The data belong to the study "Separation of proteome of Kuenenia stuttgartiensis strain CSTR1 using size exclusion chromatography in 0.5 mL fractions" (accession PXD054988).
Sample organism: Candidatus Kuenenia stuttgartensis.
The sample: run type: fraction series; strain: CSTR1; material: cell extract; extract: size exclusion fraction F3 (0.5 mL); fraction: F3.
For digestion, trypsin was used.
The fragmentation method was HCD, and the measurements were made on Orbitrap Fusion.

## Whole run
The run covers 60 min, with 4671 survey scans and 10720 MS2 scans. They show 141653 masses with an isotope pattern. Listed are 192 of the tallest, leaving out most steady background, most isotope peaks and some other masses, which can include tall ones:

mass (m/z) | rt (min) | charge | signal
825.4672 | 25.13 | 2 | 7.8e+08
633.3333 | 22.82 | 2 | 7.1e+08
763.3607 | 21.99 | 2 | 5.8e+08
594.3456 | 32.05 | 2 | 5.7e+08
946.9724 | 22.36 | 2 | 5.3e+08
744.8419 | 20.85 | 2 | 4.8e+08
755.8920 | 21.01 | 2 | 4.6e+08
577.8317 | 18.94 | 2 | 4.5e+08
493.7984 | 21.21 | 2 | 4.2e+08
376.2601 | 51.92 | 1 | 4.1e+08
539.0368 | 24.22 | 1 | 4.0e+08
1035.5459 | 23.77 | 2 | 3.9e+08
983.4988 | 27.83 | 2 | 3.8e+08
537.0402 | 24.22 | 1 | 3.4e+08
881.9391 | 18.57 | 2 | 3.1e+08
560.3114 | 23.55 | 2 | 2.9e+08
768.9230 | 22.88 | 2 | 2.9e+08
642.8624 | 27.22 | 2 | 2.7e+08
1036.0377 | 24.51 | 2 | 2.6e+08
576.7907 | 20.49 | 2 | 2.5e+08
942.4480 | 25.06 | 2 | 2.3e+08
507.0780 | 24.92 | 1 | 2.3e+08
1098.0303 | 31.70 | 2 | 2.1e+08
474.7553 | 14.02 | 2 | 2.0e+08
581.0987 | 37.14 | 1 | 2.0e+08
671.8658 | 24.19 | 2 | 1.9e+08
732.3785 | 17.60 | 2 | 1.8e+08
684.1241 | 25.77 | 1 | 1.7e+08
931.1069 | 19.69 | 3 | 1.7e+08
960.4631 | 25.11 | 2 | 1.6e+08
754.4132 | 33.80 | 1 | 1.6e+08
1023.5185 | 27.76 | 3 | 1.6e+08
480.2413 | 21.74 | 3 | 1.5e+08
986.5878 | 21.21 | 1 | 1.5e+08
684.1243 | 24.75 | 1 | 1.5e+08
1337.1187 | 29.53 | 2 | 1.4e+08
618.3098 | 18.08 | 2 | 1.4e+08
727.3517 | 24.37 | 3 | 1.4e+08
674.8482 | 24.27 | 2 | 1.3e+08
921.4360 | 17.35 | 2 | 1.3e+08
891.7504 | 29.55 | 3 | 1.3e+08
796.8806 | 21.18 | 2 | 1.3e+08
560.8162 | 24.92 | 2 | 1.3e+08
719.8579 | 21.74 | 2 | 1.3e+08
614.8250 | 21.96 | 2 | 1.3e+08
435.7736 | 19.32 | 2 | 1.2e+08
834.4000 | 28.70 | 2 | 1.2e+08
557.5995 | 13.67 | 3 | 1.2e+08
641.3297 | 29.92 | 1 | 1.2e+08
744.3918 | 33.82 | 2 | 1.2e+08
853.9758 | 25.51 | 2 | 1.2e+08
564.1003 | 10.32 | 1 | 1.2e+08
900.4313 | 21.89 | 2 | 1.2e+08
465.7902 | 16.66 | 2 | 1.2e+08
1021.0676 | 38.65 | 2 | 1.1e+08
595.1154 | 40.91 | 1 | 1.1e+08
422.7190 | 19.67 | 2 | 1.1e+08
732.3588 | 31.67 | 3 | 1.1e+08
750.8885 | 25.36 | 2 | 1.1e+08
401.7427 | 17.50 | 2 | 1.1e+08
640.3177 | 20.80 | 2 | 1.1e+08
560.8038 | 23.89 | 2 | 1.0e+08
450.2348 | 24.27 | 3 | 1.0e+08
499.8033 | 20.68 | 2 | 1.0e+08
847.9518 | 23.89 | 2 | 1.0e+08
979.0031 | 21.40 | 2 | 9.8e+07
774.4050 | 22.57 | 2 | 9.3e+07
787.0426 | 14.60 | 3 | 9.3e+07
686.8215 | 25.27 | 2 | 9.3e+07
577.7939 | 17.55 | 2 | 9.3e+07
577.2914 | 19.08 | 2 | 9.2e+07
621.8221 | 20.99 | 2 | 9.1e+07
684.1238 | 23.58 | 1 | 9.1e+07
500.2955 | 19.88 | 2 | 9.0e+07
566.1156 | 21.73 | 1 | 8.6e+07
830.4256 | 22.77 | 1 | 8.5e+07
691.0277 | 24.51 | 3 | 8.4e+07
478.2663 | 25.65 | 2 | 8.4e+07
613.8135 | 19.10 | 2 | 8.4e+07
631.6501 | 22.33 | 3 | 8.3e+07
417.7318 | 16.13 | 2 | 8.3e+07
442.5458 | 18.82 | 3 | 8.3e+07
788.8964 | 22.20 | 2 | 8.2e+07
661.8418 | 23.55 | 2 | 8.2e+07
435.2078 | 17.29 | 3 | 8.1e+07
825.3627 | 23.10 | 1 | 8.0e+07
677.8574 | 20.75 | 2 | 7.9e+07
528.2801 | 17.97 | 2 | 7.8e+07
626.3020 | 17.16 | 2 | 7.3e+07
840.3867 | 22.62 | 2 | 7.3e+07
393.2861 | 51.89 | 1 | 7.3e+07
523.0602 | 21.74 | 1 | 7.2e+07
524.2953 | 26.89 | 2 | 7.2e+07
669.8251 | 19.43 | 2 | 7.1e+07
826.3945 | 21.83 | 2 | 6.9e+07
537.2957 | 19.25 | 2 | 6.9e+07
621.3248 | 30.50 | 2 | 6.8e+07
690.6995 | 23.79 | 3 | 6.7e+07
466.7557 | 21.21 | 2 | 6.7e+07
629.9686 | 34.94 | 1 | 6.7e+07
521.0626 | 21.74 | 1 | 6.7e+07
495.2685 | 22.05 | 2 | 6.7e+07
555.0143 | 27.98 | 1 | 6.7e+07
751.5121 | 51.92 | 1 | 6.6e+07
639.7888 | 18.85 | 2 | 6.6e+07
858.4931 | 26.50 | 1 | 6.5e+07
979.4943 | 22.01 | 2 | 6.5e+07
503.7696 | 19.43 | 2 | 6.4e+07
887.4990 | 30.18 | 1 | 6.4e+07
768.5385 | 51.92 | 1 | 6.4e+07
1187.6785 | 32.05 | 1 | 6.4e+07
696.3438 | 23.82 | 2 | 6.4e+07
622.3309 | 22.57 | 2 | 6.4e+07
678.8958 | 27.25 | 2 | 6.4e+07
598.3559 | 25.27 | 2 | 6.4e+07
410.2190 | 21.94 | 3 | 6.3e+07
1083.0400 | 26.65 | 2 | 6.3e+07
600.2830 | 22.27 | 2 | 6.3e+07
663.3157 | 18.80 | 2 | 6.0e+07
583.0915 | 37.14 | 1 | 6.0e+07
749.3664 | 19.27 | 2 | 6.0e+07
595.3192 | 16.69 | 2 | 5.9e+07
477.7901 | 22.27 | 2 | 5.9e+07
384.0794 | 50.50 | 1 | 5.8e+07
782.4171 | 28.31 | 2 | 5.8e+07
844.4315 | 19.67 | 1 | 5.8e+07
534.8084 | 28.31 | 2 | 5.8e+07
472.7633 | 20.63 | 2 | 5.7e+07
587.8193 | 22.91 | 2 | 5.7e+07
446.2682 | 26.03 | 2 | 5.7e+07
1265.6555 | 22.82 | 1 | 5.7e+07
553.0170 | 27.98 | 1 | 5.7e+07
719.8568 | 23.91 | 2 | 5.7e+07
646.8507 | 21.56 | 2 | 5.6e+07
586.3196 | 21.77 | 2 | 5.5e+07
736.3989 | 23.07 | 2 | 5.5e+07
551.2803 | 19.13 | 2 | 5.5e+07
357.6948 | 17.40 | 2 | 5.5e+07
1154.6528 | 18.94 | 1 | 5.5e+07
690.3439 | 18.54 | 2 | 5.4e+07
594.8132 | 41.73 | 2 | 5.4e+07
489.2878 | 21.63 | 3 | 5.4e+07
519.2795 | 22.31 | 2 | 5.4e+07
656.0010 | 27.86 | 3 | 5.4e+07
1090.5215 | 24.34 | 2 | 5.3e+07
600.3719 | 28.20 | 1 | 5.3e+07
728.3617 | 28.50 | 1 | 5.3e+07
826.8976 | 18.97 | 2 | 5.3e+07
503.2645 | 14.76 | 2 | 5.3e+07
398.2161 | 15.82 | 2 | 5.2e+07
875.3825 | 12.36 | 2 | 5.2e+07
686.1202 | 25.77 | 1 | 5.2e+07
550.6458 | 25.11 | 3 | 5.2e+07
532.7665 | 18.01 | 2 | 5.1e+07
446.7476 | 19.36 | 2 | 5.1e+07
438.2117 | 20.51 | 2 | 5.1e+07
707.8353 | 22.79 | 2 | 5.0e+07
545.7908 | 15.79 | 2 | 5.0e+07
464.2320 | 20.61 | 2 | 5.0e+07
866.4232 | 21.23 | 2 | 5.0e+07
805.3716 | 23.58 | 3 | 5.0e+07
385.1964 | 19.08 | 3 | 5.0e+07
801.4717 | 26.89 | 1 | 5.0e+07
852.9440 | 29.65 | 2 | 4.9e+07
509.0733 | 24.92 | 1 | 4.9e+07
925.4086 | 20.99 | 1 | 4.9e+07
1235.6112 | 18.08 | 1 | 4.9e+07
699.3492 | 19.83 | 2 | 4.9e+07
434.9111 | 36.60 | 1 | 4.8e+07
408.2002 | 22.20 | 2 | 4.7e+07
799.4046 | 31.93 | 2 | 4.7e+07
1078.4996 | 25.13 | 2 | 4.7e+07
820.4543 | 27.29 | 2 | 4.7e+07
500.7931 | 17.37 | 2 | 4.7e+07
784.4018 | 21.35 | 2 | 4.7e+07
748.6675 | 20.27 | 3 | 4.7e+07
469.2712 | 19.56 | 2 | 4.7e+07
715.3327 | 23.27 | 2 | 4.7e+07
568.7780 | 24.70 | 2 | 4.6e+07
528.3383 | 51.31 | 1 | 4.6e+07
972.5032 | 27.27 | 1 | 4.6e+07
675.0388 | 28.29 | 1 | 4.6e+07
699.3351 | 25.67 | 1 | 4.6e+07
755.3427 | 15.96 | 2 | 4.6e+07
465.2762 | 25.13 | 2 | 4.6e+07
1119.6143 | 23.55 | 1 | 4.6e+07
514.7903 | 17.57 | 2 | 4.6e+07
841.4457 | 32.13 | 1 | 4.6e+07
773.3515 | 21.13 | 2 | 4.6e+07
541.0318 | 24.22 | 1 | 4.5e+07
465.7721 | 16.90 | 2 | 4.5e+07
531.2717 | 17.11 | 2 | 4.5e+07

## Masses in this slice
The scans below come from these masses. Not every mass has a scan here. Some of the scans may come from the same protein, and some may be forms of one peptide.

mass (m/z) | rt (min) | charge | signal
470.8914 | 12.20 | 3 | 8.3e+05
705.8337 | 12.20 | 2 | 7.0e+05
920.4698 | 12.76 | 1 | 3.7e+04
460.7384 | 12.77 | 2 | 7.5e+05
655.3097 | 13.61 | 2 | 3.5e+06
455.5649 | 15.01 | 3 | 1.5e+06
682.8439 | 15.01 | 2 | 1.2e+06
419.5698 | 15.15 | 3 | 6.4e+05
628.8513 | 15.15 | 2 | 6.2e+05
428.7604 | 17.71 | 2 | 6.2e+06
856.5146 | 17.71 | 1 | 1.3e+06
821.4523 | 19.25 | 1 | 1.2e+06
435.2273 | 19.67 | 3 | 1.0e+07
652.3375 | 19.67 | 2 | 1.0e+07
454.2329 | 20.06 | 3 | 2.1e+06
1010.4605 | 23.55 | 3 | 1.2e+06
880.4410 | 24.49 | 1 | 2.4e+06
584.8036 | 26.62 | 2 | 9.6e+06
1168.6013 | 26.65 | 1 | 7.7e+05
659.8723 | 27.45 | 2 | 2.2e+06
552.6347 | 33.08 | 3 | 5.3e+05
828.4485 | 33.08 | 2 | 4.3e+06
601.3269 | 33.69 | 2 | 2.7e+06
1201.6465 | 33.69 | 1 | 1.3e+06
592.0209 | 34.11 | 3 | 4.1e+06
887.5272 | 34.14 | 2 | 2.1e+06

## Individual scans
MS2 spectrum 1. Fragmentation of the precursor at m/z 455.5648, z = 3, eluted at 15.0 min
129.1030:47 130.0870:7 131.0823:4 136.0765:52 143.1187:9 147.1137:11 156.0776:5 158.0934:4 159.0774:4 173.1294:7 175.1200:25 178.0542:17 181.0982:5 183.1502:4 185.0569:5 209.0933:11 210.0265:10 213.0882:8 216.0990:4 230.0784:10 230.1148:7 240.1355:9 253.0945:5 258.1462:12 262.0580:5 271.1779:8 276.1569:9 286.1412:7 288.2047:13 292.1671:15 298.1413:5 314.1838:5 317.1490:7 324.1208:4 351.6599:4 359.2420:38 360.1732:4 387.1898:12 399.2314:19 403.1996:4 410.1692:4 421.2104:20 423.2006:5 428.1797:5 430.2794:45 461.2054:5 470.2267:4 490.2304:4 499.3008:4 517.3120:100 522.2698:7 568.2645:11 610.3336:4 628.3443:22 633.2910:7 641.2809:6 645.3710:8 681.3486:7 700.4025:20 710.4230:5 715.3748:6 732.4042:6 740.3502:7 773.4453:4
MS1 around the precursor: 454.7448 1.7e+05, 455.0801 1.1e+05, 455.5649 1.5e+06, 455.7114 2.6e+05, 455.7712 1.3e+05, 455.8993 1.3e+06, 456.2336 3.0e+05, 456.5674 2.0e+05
Labelled peaks: y5 (517.3120), imm Y (136.0765), y4 (430.2794), y3 (359.2420), y1 (175.1200), y6-NH3 (628.3443), b3 (421.2104), b2 (292.1671), y2 (288.2047), internal KE (258.1462), internal KE-H2O (240.1355), y6 (645.3710), y2-NH3 (271.1779), internal PD (213.0882), internal SAA (230.1148), b5 (633.2910), b5++ (317.1490), y7-NH3 (715.3748), y7 (732.4042), internal PDSQ (428.1797), y6-H2O++ (314.1838), b3-H2O (403.1996), internal KEPD (470.2267), internal SQ (216.0990), y5-H2O (499.3008), y1-NH3 (158.0934), b6-H2O++ (351.6599), internal SA-CO (131.0823), internal SA (159.0774)
Ranked matches:
  YKEPDSQSAAIR - secure, 99%
From: Uncharacterized protein (KsCSTR_24340, A0A6G7GR69, Kuenenia stuttgartiensis)

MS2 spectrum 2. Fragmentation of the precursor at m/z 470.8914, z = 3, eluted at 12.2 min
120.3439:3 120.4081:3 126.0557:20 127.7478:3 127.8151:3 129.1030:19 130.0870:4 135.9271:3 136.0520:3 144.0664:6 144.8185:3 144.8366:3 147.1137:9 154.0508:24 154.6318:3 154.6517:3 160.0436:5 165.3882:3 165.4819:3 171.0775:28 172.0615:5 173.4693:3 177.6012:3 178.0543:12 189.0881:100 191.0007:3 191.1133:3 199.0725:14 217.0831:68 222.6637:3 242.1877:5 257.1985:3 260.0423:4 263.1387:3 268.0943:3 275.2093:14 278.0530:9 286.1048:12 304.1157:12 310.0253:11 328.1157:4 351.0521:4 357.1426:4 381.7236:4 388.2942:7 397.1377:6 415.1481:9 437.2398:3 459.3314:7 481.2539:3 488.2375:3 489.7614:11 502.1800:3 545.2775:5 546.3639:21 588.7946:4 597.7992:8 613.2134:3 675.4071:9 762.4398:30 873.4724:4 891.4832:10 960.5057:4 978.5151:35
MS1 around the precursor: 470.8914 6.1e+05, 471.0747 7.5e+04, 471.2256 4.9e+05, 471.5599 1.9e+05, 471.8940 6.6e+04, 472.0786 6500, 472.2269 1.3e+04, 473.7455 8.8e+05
Labelled peaks: a2 (189.0881), b2 (217.0831), y9 (978.5151), y7 (762.4398), y5 (546.3639), y1-H2O (129.1030), b2-H2O (199.0725), y2 (275.2093), b3 (304.1157), b3-H2O (286.1048), y9++ (489.7614), y8 (891.4832), b4-H2O (415.1481), y1 (147.1137), y6 (675.4071), y11++ (597.7992), y3 (388.2942), y4 (459.3314), internal LK (242.1877), y10-H2O++ (545.2775), y1-NH3 (130.0870), y7++ (381.7236), y9-H2O (960.5057), y8-H2O (873.4724), y11-H2O++ (588.7946), y8-H2O++ (437.2398), b5-H2O (502.1800), y2-H2O (257.1985)
Ranked matches:
  SESESESESALKK - secure, 99%
From: Uncharacterized protein (KsCSTR_24340, A0A6G7GR69, Kuenenia stuttgartiensis)

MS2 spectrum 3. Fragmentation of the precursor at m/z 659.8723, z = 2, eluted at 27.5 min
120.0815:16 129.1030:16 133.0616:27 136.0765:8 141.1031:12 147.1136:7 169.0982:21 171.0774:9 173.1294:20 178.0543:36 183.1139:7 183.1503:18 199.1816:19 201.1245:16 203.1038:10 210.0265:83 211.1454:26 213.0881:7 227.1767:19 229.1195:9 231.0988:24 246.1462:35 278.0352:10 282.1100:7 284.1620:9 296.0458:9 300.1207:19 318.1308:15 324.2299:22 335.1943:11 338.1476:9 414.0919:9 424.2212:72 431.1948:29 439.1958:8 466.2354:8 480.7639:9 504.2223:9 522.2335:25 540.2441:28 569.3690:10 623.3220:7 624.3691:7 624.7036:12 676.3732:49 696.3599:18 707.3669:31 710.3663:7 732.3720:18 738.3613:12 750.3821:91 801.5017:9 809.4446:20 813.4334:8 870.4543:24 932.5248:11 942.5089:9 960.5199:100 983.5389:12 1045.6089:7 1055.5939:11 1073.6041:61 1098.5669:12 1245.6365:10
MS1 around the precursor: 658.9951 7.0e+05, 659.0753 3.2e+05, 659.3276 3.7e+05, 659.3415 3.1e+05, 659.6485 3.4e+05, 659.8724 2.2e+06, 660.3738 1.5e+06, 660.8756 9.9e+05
Labelled peaks: b9 (960.5199), b7 (750.3821), b8++ (424.2212), b10 (1073.6041), y2 (246.1462), b5 (540.2441), y1 (133.0616), b5-H2O (522.2335), internal IPI (324.2299), b7-H2O (732.3720), b10-H2O (1055.5939), a9 (932.5248), y5 (569.3690), y2-NH3 (229.1195), b3 (338.1476), b9++ (480.7639), b9-H2O (942.5089), b4 (439.1958), a10 (1045.6089)
Ranked matches:
  EAHTTPIPILIN - secure, 99%
From: Uncharacterized protein (KsCSTR_24340, A0A6G7GR69, Kuenenia stuttgartiensis)

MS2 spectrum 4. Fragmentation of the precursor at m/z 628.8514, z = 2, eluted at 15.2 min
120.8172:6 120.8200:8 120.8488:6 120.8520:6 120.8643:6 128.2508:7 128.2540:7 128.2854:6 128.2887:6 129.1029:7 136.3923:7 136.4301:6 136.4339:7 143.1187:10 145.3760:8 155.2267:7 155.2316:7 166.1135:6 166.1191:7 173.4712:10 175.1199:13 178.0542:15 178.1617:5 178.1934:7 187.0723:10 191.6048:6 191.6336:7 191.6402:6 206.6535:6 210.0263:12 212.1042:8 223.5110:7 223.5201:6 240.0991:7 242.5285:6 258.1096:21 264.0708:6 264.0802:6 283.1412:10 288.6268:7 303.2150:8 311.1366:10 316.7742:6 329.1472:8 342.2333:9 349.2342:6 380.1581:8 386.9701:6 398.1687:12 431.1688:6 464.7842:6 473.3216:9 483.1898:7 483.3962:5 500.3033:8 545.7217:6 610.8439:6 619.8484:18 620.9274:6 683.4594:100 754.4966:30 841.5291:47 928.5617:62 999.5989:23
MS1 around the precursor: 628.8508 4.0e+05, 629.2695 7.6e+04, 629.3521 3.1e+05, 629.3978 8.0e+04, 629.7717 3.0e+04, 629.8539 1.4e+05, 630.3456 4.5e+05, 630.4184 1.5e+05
Labelled peaks: y6 (683.4594), y9 (928.5617), y8 (841.5291), y7 (754.4966), y10 (999.5989), b3 (258.1096), prec-H2O++ (619.8484), y1 (175.1199), b5-H2O (398.1687), b4-H2O (311.1366), b2 (187.0723), y6++ (342.2333), y4 (473.3216), b4 (329.1472), y2 (303.2150), y10++ (500.3033), b3-H2O (240.0991), y9++ (464.7842)
Ranked matches:
  EGAASSAPIAVKR - secure, 99%
From: Uncharacterized protein (KsCSTR_24340, A0A6G7GR69, Kuenenia stuttgartiensis)

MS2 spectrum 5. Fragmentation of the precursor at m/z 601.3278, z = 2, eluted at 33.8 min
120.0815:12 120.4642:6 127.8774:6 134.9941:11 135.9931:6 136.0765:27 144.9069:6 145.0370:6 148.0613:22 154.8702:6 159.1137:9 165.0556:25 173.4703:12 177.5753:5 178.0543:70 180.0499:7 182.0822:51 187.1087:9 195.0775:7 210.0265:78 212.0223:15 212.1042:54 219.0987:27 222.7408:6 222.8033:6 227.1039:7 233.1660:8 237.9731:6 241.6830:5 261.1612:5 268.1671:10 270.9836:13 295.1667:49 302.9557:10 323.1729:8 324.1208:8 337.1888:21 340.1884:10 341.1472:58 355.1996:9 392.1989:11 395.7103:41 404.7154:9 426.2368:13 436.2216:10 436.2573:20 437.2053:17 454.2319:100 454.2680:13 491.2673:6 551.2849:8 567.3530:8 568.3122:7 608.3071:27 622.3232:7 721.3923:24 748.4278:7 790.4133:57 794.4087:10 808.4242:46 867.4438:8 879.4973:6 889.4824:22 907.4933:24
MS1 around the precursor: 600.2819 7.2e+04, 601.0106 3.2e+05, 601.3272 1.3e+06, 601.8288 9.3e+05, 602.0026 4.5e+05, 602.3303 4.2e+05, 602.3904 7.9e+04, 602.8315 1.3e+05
Labelled peaks: b4 (454.2319), b3 (341.1472), b8-H2O (790.4133), b2 (212.1042), y1 (182.0822), y2 (295.1667), b8 (808.4242), imm Y (136.0765), b6 (608.3071), b9 (907.4933), b7 (721.3923), b9-H2O (889.4824), b4-NH3 (437.2053), internal PGISV (454.2680), a4 (426.2368), b4-H2O (436.2216), internal PEI (340.1884), internal IPG (268.1671), internal PGIS (355.1996), internal SV-CO (159.1137), internal SV (187.1087), internal PGISVL (567.3530), b5 (551.2849), b3-NH3 (324.1208), y7 (748.4278), b2-NH3 (195.0775), internal PE (227.1039), a9 (879.4973)
Ranked matches:
  NPEIPGISVLY - secure, 99%
From: Uncharacterized protein (KsCSTR_24340, A0A6G7GR69, Kuenenia stuttgartiensis)

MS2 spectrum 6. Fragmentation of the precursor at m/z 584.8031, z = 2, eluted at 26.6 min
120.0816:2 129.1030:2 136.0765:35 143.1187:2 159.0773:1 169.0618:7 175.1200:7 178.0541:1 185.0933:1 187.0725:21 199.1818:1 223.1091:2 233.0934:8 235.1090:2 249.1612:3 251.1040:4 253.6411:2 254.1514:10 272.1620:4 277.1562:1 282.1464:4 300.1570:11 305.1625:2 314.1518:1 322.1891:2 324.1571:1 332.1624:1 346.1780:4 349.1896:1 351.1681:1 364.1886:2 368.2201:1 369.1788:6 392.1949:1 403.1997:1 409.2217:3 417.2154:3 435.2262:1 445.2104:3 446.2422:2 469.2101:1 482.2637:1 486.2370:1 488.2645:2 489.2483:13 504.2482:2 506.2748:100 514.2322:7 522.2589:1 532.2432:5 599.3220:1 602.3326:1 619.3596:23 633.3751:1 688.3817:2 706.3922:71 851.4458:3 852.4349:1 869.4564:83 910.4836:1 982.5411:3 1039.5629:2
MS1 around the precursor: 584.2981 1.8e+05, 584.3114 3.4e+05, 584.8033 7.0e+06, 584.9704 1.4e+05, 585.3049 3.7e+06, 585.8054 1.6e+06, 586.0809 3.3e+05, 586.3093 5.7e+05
Labelled peaks: y4 (506.2748), y7 (869.4564), y6 (706.3922), imm Y (136.0765), y5 (619.3596), b2 (187.0725), y4-NH3 (489.2483), b3 (300.1570), internal YS-H2O (233.0934), y1 (175.1200), b2-H2O (169.0618), b5-H2O (532.2432), b3-H2O (282.1464), internal YS (251.1040), internal IYS-H2O (346.1780), a3 (272.1620), y7-H2O (851.4458), internal IY-CO (249.1612), y3 (409.2217), y8 (982.5411), b4-H2O (445.2104), y4-H2O (488.2645), y6-H2O (688.3817), internal YS-CO (223.1091), y9 (1039.5629), imm F (120.0816), y2 (322.1891), y2-NH3 (305.1625), internal SF (235.1090), internal IYS (364.1886), y3-NH3 (392.1949), y5-NH3 (602.3326), a2 (159.0773), internal PSF (332.1624), internal PSF-H2O (314.1518), internal IY (277.1562), y7-NH3 (852.4349), internal PS (185.0933)
Ranked matches:
  EGIYSIPSFR - secure, 99%
From: Uncharacterized protein (KsCSTR_24340, A0A6G7GR69, Kuenenia stuttgartiensis)

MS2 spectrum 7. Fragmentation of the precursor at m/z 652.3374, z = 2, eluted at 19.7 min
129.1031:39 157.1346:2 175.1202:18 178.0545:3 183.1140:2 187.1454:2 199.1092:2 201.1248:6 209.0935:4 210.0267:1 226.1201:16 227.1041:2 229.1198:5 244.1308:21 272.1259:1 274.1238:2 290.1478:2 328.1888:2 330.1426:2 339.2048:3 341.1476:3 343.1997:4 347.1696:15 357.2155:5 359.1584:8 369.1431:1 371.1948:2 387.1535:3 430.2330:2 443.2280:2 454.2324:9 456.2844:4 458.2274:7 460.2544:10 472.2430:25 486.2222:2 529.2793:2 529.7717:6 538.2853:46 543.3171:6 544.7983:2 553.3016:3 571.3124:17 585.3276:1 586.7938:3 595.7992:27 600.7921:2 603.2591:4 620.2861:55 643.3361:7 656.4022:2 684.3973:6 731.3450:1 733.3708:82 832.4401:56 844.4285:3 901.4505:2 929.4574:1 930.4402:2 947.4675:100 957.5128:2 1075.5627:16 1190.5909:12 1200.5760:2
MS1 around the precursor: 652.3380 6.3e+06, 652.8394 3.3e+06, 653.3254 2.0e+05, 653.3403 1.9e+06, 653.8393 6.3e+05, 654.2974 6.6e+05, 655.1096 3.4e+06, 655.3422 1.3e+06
Labelled peaks: y8 (947.4675), y6 (733.3708), y7 (832.4401), y5 (620.2861), y9++ (538.2853), y10++ (595.7992), b4 (472.2430), internal DK (244.1308), y1 (175.1202), b5 (571.3124), y9 (1075.5627), y3 (347.1696), y10 (1190.5909), y4 (460.2544), b4-H2O (454.2324), internal DKD (359.1584), internal DKDV (458.2274), prec-H2O++ (643.3361), a5 (543.3171), a2 (201.1248), b6 (684.3973), y9-NH3++ (529.7717), b2 (229.1198), b3 (357.2155), internal KDV (343.1997), y5-NH3 (603.2591), internal KDVI (456.2844), b7 (844.4285), b5-H2O (553.3016), y10-H2O++ (586.7938), b3-H2O (339.2048), y9-H2O++ (529.2793), y8-NH3 (930.4402), internal IC(cam) (274.1238), b8 (957.5128), a6 (656.4022), y2 (290.1478), internal DVI (328.1888), y4-NH3 (443.2280), y3-NH3 (330.1426), y8-H2O (929.4574)
Ranked matches:
  IDKDVIC(cam)IGDR - secure, 99%
From: Uncharacterized protein (KsCSTR_24340, A0A6G7GR69, Kuenenia stuttgartiensis)

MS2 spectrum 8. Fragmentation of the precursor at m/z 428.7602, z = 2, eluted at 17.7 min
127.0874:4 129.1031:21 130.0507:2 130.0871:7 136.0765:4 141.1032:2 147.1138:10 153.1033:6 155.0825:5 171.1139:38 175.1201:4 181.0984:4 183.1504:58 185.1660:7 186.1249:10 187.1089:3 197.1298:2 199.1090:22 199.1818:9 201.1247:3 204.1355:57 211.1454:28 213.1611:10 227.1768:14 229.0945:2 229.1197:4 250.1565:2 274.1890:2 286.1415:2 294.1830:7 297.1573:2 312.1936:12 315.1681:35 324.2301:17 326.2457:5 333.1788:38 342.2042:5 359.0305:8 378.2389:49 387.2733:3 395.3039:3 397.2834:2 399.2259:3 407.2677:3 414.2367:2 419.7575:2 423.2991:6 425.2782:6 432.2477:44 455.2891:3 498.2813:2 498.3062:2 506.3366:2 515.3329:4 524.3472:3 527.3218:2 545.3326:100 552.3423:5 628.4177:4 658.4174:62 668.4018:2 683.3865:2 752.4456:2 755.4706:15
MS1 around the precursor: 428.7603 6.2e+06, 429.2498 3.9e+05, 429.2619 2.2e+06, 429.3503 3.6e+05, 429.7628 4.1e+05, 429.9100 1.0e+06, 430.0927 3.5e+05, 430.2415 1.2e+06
Labelled peaks: y5 (545.3326), y6 (658.4174), internal PI-CO (183.1504), y2 (204.1355), y7++ (378.2389), y4 (432.2477), y3 (333.1788), a2 (171.1139), y3-H2O (315.1681), internal PI (211.1454), b2 (199.1090), y1-H2O (129.1031), internal PIL (324.2301), y7 (755.4706), internal IL (227.1768), b3 (312.1936), y1 (147.1138), internal LV (213.1611), y2-H2O (186.1249), internal IL-CO (199.1818), internal LV-CO (185.1660), b3-H2O (294.1830), y1-NH3 (130.0871), b4 (425.2782), internal PILV (423.2991), internal ILV (326.2457), internal PILVE (552.3423), internal LVE (342.2042), internal VE (229.1197), b2-H2O (181.0984), internal ILVE (455.2891), y2-NH3 (187.1089), b5 (524.3472), internal VE-CO (201.1247), internal LVEG (399.2259), b4-H2O (407.2677), internal VEG (286.1415), y5-H2O (527.3218), a4 (397.2834), y4-H2O (414.2367), prec-H2O++ (419.7575), b5-H2O (506.3366)
Ranked matches:
  TPILVEGK - secure, 99%
From: Uncharacterized protein (KsCSTR_24340, A0A6G7GR69, Kuenenia stuttgartiensis)

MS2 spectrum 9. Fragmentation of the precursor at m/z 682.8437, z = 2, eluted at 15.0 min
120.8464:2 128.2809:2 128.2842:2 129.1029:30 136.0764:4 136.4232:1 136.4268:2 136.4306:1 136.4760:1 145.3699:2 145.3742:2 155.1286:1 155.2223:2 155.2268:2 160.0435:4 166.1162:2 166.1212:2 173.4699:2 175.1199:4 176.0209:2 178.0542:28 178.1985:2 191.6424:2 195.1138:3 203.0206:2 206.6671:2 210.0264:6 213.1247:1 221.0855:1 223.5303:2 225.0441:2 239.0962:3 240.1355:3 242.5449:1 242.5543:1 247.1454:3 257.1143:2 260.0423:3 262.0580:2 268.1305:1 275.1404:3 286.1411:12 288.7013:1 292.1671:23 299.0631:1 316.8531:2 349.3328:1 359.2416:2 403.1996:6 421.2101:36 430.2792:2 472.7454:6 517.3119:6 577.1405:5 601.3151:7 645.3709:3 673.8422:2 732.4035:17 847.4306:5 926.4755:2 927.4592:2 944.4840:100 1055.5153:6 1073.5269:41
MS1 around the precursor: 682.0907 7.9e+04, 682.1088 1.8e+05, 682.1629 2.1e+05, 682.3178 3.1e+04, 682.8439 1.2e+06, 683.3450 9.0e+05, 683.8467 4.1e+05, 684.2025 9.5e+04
The same neutral mass as scan 1, at another charge and at about the same time. Shared peaks include that scan's b2, b3, y1, y3, y4, y5, y6 and y7.
Labelled peaks: y9 (944.4840), y10 (1073.5269), b3 (421.2101), b2 (292.1671), y7 (732.4035), y11++ (601.3151), y10-H2O (1055.5153), y9++ (472.7454), y5 (517.3119), b3-H2O (403.1996), y8 (847.4306), imm Y (136.0764), y1 (175.1199), b2-NH3 (275.1404), y6 (645.3709), y3 (359.2416), prec-H2O++ (673.8422), y4 (430.2792), y9-H2O (926.4755), y9-NH3 (927.4592)
Ranked matches:
  YKEPDSQSAAIR - secure, 99%
From: Uncharacterized protein (KsCSTR_24340, A0A6G7GR69, Kuenenia stuttgartiensis)

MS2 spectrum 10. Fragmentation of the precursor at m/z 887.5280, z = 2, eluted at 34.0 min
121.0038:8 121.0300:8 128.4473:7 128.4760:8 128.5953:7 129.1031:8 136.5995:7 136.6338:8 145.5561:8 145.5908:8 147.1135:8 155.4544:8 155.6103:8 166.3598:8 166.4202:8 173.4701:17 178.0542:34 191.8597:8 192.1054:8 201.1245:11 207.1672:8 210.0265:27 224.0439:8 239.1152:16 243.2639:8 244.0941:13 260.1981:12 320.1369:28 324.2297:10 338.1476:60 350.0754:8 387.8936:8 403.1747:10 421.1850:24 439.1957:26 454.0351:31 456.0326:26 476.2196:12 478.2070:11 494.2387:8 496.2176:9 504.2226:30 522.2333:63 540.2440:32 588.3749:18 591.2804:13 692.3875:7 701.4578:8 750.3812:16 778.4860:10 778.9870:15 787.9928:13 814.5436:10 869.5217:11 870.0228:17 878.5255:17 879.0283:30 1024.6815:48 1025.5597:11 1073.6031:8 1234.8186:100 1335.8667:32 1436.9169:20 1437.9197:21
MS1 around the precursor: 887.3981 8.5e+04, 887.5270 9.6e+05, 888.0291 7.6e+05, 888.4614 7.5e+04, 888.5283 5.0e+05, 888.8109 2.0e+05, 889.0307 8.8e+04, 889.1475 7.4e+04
Against scan 3, this peptide measures about 455.31 Da heavier. Recurring here: that scan's b3, b4, b5, b7 and b10. Moved by the same mass: scan 3's y1 to 588.3749 (y5 here), y2 to 701.4578 (y6 here), y5 to 1024.6815 (y9 here).
Labelled peaks: y11 (1234.8186), b5-H2O (522.2333), b3 (338.1476), y9 (1024.6815), b5 (540.2440), y12 (1335.8667), prec-H2O++ isotope (879.0283), b3-H2O (320.1369), b4 (439.1957), b4-H2O (421.1850), y13 isotope (1437.9197), y13 (1436.9169), y5 (588.3749), prec-H2O++ (878.5255), internal HT (239.1152), b7 (750.3812), y14-H2O++ isotope (778.9870), y2 (260.1981), y7 (814.5436), internal IPI (324.2297), y14-H2O++ (778.4860), y1 (147.1135), b10 (1073.6031), y6 (701.4578), y1-H2O (129.1031), b13-H2O++ (692.3875)
Ranked matches:
  EAHTTPIPILINTLLK - secure, 99%
From: Uncharacterized protein (KsCSTR_24340, A0A6G7GR69, Kuenenia stuttgartiensis)

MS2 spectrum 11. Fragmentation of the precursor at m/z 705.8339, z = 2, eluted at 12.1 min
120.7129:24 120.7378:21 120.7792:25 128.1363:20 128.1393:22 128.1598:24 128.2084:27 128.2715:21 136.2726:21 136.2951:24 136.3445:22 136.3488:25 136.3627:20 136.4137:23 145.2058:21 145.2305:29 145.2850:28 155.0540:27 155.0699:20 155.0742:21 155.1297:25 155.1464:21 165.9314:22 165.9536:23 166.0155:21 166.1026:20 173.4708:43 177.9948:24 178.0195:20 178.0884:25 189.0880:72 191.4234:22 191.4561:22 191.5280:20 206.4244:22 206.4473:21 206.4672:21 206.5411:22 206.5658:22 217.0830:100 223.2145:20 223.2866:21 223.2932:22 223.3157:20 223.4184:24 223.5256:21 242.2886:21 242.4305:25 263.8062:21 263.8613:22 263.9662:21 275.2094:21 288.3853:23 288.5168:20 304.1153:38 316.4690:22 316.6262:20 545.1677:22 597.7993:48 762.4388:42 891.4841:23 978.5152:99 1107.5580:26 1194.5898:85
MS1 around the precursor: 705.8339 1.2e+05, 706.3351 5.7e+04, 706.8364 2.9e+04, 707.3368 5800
The same neutral mass as scan 2, in a different charge state and at about the same time. Shared peaks include scan 2's b2, b3, y2, y7, y8, y9 and y11++.
Labelled peaks: b2 (217.0830), y9 (978.5152), y11 (1194.5898), a2 (189.0880), y11++ (597.7993), y7 (762.4388), b3 (304.1153), y10 (1107.5580), y8 (891.4841), y2 (275.2094)
Ranked matches:
  SESESESESALKK - secure, 99%
From: Uncharacterized protein (KsCSTR_24340, A0A6G7GR69, Kuenenia stuttgartiensis)

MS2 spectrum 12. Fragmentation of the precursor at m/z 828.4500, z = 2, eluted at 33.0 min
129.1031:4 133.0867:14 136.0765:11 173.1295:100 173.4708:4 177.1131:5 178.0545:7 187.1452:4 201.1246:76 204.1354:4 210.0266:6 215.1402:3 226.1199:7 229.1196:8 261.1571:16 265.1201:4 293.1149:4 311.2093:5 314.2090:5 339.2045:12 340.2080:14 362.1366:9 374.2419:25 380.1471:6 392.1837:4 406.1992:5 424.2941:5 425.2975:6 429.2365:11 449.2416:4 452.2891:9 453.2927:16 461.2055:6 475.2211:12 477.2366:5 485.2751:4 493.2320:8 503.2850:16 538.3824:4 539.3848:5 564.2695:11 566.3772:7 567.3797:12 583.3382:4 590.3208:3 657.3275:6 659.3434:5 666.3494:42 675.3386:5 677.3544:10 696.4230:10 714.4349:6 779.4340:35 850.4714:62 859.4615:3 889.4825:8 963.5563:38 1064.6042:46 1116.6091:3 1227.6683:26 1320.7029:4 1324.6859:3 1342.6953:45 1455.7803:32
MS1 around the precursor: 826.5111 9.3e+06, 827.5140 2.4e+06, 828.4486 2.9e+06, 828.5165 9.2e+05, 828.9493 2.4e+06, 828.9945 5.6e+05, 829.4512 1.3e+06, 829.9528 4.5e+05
Labelled peaks: a2 (173.1295), b2 (201.1246), y8 (850.4714), y10 (1064.6042), y12 (1342.6953), y6 (666.3494), y9 (963.5563), y7 (779.4340), y13 (1455.7803), y11 (1227.6683), y4 (374.2419), y5 (503.2850), y3 (261.1571), imm Y (136.0765), b4 (429.2365), internal DYT-H2O (362.1366), internal ID (229.1196), internal IDYT (493.2320), internal DYT (380.1471), b3 (314.2090), internal AIYE (477.2366), b6-H2O (675.3386), internal IYE (406.1992), y1-H2O (129.1031), internal YE (293.1149), internal TL-CO (187.1452), y5-H2O (485.2751), internal IDY (392.1837), y2 (204.1354), internal YT (265.1201), internal YTLA (449.2416), internal TL (215.1402), y12-H2O (1324.6859), b8-H2O (859.4615)
Ranked matches:
  TVIDYTLAIYELGGK - secure, 99%
From: Uncharacterized protein (KsCSTR_24340, A0A6G7GR69, Kuenenia stuttgartiensis)

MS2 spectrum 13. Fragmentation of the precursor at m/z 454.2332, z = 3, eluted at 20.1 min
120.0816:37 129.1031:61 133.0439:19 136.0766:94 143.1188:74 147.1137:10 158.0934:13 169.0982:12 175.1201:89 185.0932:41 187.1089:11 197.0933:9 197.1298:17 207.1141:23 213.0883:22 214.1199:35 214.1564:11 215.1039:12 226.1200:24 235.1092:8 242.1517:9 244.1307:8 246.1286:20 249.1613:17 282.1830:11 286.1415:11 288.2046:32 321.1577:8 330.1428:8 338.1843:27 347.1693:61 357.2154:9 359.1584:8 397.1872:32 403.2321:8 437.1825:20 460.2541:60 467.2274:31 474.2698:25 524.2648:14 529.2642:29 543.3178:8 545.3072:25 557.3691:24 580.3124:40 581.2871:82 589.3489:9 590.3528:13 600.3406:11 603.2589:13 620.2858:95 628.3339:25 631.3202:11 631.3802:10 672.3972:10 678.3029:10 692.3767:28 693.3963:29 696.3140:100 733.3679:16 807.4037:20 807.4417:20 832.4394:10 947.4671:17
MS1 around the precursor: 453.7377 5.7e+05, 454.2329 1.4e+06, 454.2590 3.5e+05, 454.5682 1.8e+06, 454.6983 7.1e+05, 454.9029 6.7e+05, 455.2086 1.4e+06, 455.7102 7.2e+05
Compared with scan 7, the neutral mass is about 57.02 Da heavier. The peaks in common include scan 7's y1, y3, y4, y5, y6, y7 and y8. Shifted by that mass: that scan's b2 to 286.1415, b4 to 529.2642, b5 to 628.3339.
Labelled peaks: y5 (620.2858), y1 (175.1201), a1 (143.1188), y3 (347.1693), y4 (460.2541), b4 (529.2642), b5 (628.3339), imm C(cam) (133.0439), y8 (947.4671), y6 (733.3679), y1-NH3 (158.0934), y5-NH3 (603.2589), a5 (600.3406), b2 (286.1415), y7 (832.4394), y3-NH3 (330.1428), internal DKD (359.1584)
Ranked matches:
  (cam)-IDKDVIC(cam)IGDR - favoured, 70%
  other - outside chance, 30%
From: Uncharacterized protein (KsCSTR_24340, A0A6G7GR69, Kuenenia stuttgartiensis), if the peptide is right

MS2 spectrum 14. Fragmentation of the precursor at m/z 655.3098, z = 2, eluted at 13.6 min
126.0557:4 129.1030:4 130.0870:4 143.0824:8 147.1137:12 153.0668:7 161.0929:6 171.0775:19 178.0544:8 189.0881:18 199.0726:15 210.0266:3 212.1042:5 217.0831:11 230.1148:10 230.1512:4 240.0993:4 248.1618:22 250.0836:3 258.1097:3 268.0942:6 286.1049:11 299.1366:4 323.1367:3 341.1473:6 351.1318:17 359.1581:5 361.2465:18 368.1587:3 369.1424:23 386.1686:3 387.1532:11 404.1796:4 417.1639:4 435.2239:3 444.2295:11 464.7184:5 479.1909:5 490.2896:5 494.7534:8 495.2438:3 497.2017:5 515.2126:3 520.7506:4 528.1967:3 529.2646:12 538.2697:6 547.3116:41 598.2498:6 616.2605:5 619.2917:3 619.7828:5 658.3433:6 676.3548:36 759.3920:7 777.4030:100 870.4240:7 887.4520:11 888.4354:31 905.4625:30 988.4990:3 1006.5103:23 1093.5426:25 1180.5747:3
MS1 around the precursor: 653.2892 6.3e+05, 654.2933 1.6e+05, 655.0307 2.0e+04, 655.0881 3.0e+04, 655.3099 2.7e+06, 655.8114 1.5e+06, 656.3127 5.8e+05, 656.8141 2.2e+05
Labelled peaks: y7 (777.4030), y5 (547.3116), y6 (676.3548), y8-NH3 (888.4354), y8 (905.4625), y10 (1093.5426), y9 (1006.5103), y2 (248.1618), y3 (361.2465), a2 (189.0881), b2-H2O (199.0726), y1 (147.1137), b4-H2O (387.1532), y8-H2O (887.4520), b3-H2O (286.1049), y8-H2O++ (444.2295), b2 (217.0831), internal TQ (230.1148), y9-H2O++ (494.7534), y7-H2O (759.3920), y6-H2O (658.3433), internal QTE-H2O (341.1473), y10-H2O++ (538.2697), b6-H2O (616.2605), internal TQ-H2O (212.1042), y4 (490.2896), internal QTE (359.1581), internal SSTQ (404.1796), y1-NH3 (130.0870), y1-H2O (129.1030), internal TEGE (417.1639), y2-H2O (230.1512), b5-H2O (515.2126), y9-H2O (988.4990), y11 (1180.5747), y9-NH3++ (495.2438)
Ranked matches:
  ESSTQTEGELTK - secure, 99%
From: Uncharacterized protein (KsCSTR_24340, A0A6G7GR69, Kuenenia stuttgartiensis)

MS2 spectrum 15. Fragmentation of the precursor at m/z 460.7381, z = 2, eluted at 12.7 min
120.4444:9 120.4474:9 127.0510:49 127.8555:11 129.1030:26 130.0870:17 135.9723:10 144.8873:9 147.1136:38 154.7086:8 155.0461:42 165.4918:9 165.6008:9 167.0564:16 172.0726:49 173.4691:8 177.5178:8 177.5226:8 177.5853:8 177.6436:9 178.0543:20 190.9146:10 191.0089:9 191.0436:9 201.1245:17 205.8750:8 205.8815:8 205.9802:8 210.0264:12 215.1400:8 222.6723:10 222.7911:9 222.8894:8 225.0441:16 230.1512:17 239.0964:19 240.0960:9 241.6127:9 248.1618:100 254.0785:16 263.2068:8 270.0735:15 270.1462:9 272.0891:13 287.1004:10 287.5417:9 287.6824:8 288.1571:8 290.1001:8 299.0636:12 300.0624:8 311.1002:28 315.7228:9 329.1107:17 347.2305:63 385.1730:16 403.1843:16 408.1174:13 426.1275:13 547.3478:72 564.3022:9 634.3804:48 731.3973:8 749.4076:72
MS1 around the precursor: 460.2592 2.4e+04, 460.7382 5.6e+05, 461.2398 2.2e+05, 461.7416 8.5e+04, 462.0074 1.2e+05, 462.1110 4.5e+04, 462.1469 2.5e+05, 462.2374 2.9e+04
Labelled peaks: y2 (248.1618), y7 (749.4076), y5 (547.3478), y3 (347.2305), b2 (172.0726), y6 (634.3804), b2-NH3 (155.0461), y1 (147.1136), y1-H2O (129.1030), y2-H2O (230.1512), y1-NH3 (130.0870), internal SI (201.1245), internal DSSI (403.1843), b3-NH3 (270.0735), internal DSS-H2O (272.0891), b3 (287.1004), internal SSI-H2O (270.1462), internal DSS (290.1001), internal SSI (288.1571), y7-H2O (731.3973)
Ranked matches:
  GNDSSIVTK - secure, 99%
From: Uncharacterized protein (KsCSTR_24340, A0A6G7GR69, Kuenenia stuttgartiensis)

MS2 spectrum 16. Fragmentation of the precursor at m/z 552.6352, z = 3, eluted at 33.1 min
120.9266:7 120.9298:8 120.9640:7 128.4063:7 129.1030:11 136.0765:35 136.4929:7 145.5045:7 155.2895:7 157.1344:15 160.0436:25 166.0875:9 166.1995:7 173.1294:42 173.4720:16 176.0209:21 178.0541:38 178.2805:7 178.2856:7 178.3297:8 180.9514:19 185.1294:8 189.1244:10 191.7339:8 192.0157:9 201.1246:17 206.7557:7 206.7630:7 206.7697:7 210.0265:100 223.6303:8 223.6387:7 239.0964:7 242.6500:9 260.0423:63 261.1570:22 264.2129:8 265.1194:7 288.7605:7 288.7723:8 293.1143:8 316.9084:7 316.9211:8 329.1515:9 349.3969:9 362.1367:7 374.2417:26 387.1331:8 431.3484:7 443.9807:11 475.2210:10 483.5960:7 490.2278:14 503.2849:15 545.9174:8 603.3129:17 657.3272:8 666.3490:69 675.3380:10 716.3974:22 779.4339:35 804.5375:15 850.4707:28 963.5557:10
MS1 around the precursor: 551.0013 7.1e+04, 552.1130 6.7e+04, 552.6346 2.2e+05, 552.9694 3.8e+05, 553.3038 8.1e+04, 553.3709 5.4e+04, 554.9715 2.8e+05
Same neutral mass as scan 12, in a different charge state and at about the same time. The peaks in common include that scan's b2, y3, y4, y5, y6, y7, y8 and y9.
Labelled peaks: y6 (666.3490), a2 (173.1294), y7 (779.4339), imm Y (136.0765), y8 (850.4707), y4 (374.2417), y3 (261.1570), b2 (201.1246), y5 (503.2849), y1-H2O (129.1030), b6-H2O (675.3380), y9 (963.5557)
Ranked matches:
  TVIDYTLAIYELGGK - secure, 99%
From: Uncharacterized protein (KsCSTR_24340, A0A6G7GR69, Kuenenia stuttgartiensis)

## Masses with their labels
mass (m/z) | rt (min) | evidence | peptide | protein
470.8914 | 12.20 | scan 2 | SESESESESALKK | Uncharacterized protein (A0A6G7GR69)
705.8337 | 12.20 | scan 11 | SESESESESALKK | Uncharacterized protein (A0A6G7GR69)
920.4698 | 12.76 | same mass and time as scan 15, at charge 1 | GNDSSIVTK | Uncharacterized protein (A0A6G7GR69)
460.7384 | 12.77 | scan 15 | GNDSSIVTK | Uncharacterized protein (A0A6G7GR69)
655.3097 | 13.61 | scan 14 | ESSTQTEGELTK | Uncharacterized protein (A0A6G7GR69)
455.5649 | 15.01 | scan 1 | YKEPDSQSAAIR | Uncharacterized protein (A0A6G7GR69)
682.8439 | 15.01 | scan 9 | YKEPDSQSAAIR | Uncharacterized protein (A0A6G7GR69)
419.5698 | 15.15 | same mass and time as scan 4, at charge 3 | EGAASSAPIAVKR | Uncharacterized protein (A0A6G7GR69)
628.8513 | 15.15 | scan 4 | EGAASSAPIAVKR | Uncharacterized protein (A0A6G7GR69)
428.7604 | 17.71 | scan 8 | TPILVEGK | Uncharacterized protein (A0A6G7GR69)
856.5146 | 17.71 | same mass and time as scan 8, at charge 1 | TPILVEGK | Uncharacterized protein (A0A6G7GR69)
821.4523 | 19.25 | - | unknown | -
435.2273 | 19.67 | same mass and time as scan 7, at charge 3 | IDKDVIC(cam)IGDR | Uncharacterized protein (A0A6G7GR69)
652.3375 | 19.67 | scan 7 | IDKDVIC(cam)IGDR | Uncharacterized protein (A0A6G7GR69)
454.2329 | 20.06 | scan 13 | (cam)-IDKDVIC(cam)IGDR (uncertain) | Uncharacterized protein (A0A6G7GR69), if the peptide is right
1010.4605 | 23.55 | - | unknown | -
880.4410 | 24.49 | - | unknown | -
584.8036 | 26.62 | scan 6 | EGIYSIPSFR | Uncharacterized protein (A0A6G7GR69)
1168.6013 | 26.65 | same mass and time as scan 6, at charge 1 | EGIYSIPSFR | Uncharacterized protein (A0A6G7GR69)
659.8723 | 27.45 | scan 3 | EAHTTPIPILIN | Uncharacterized protein (A0A6G7GR69)
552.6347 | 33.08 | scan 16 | TVIDYTLAIYELGGK | Uncharacterized protein (A0A6G7GR69)
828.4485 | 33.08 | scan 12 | TVIDYTLAIYELGGK | Uncharacterized protein (A0A6G7GR69)
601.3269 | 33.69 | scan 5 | NPEIPGISVLY | Uncharacterized protein (A0A6G7GR69)
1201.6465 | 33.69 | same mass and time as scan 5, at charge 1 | NPEIPGISVLY | Uncharacterized protein (A0A6G7GR69)
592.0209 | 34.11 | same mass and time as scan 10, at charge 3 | EAHTTPIPILINTLLK | Uncharacterized protein (A0A6G7GR69)
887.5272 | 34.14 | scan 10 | EAHTTPIPILINTLLK | Uncharacterized protein (A0A6G7GR69)

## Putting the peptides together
- Scans 1, 2, 3, 4, 5, 6, 7, 8, 9, 10, 11, 12, 14, 15 and 16: 12 peptides of Uncharacterized protein (KsCSTR_24340, A0A6G7GR69, Kuenenia stuttgartiensis). These scans cover residues 41-53, 140-149, 160-191, 225-251 and 254-301 of its 476 residues. Scan 13 may belong here too.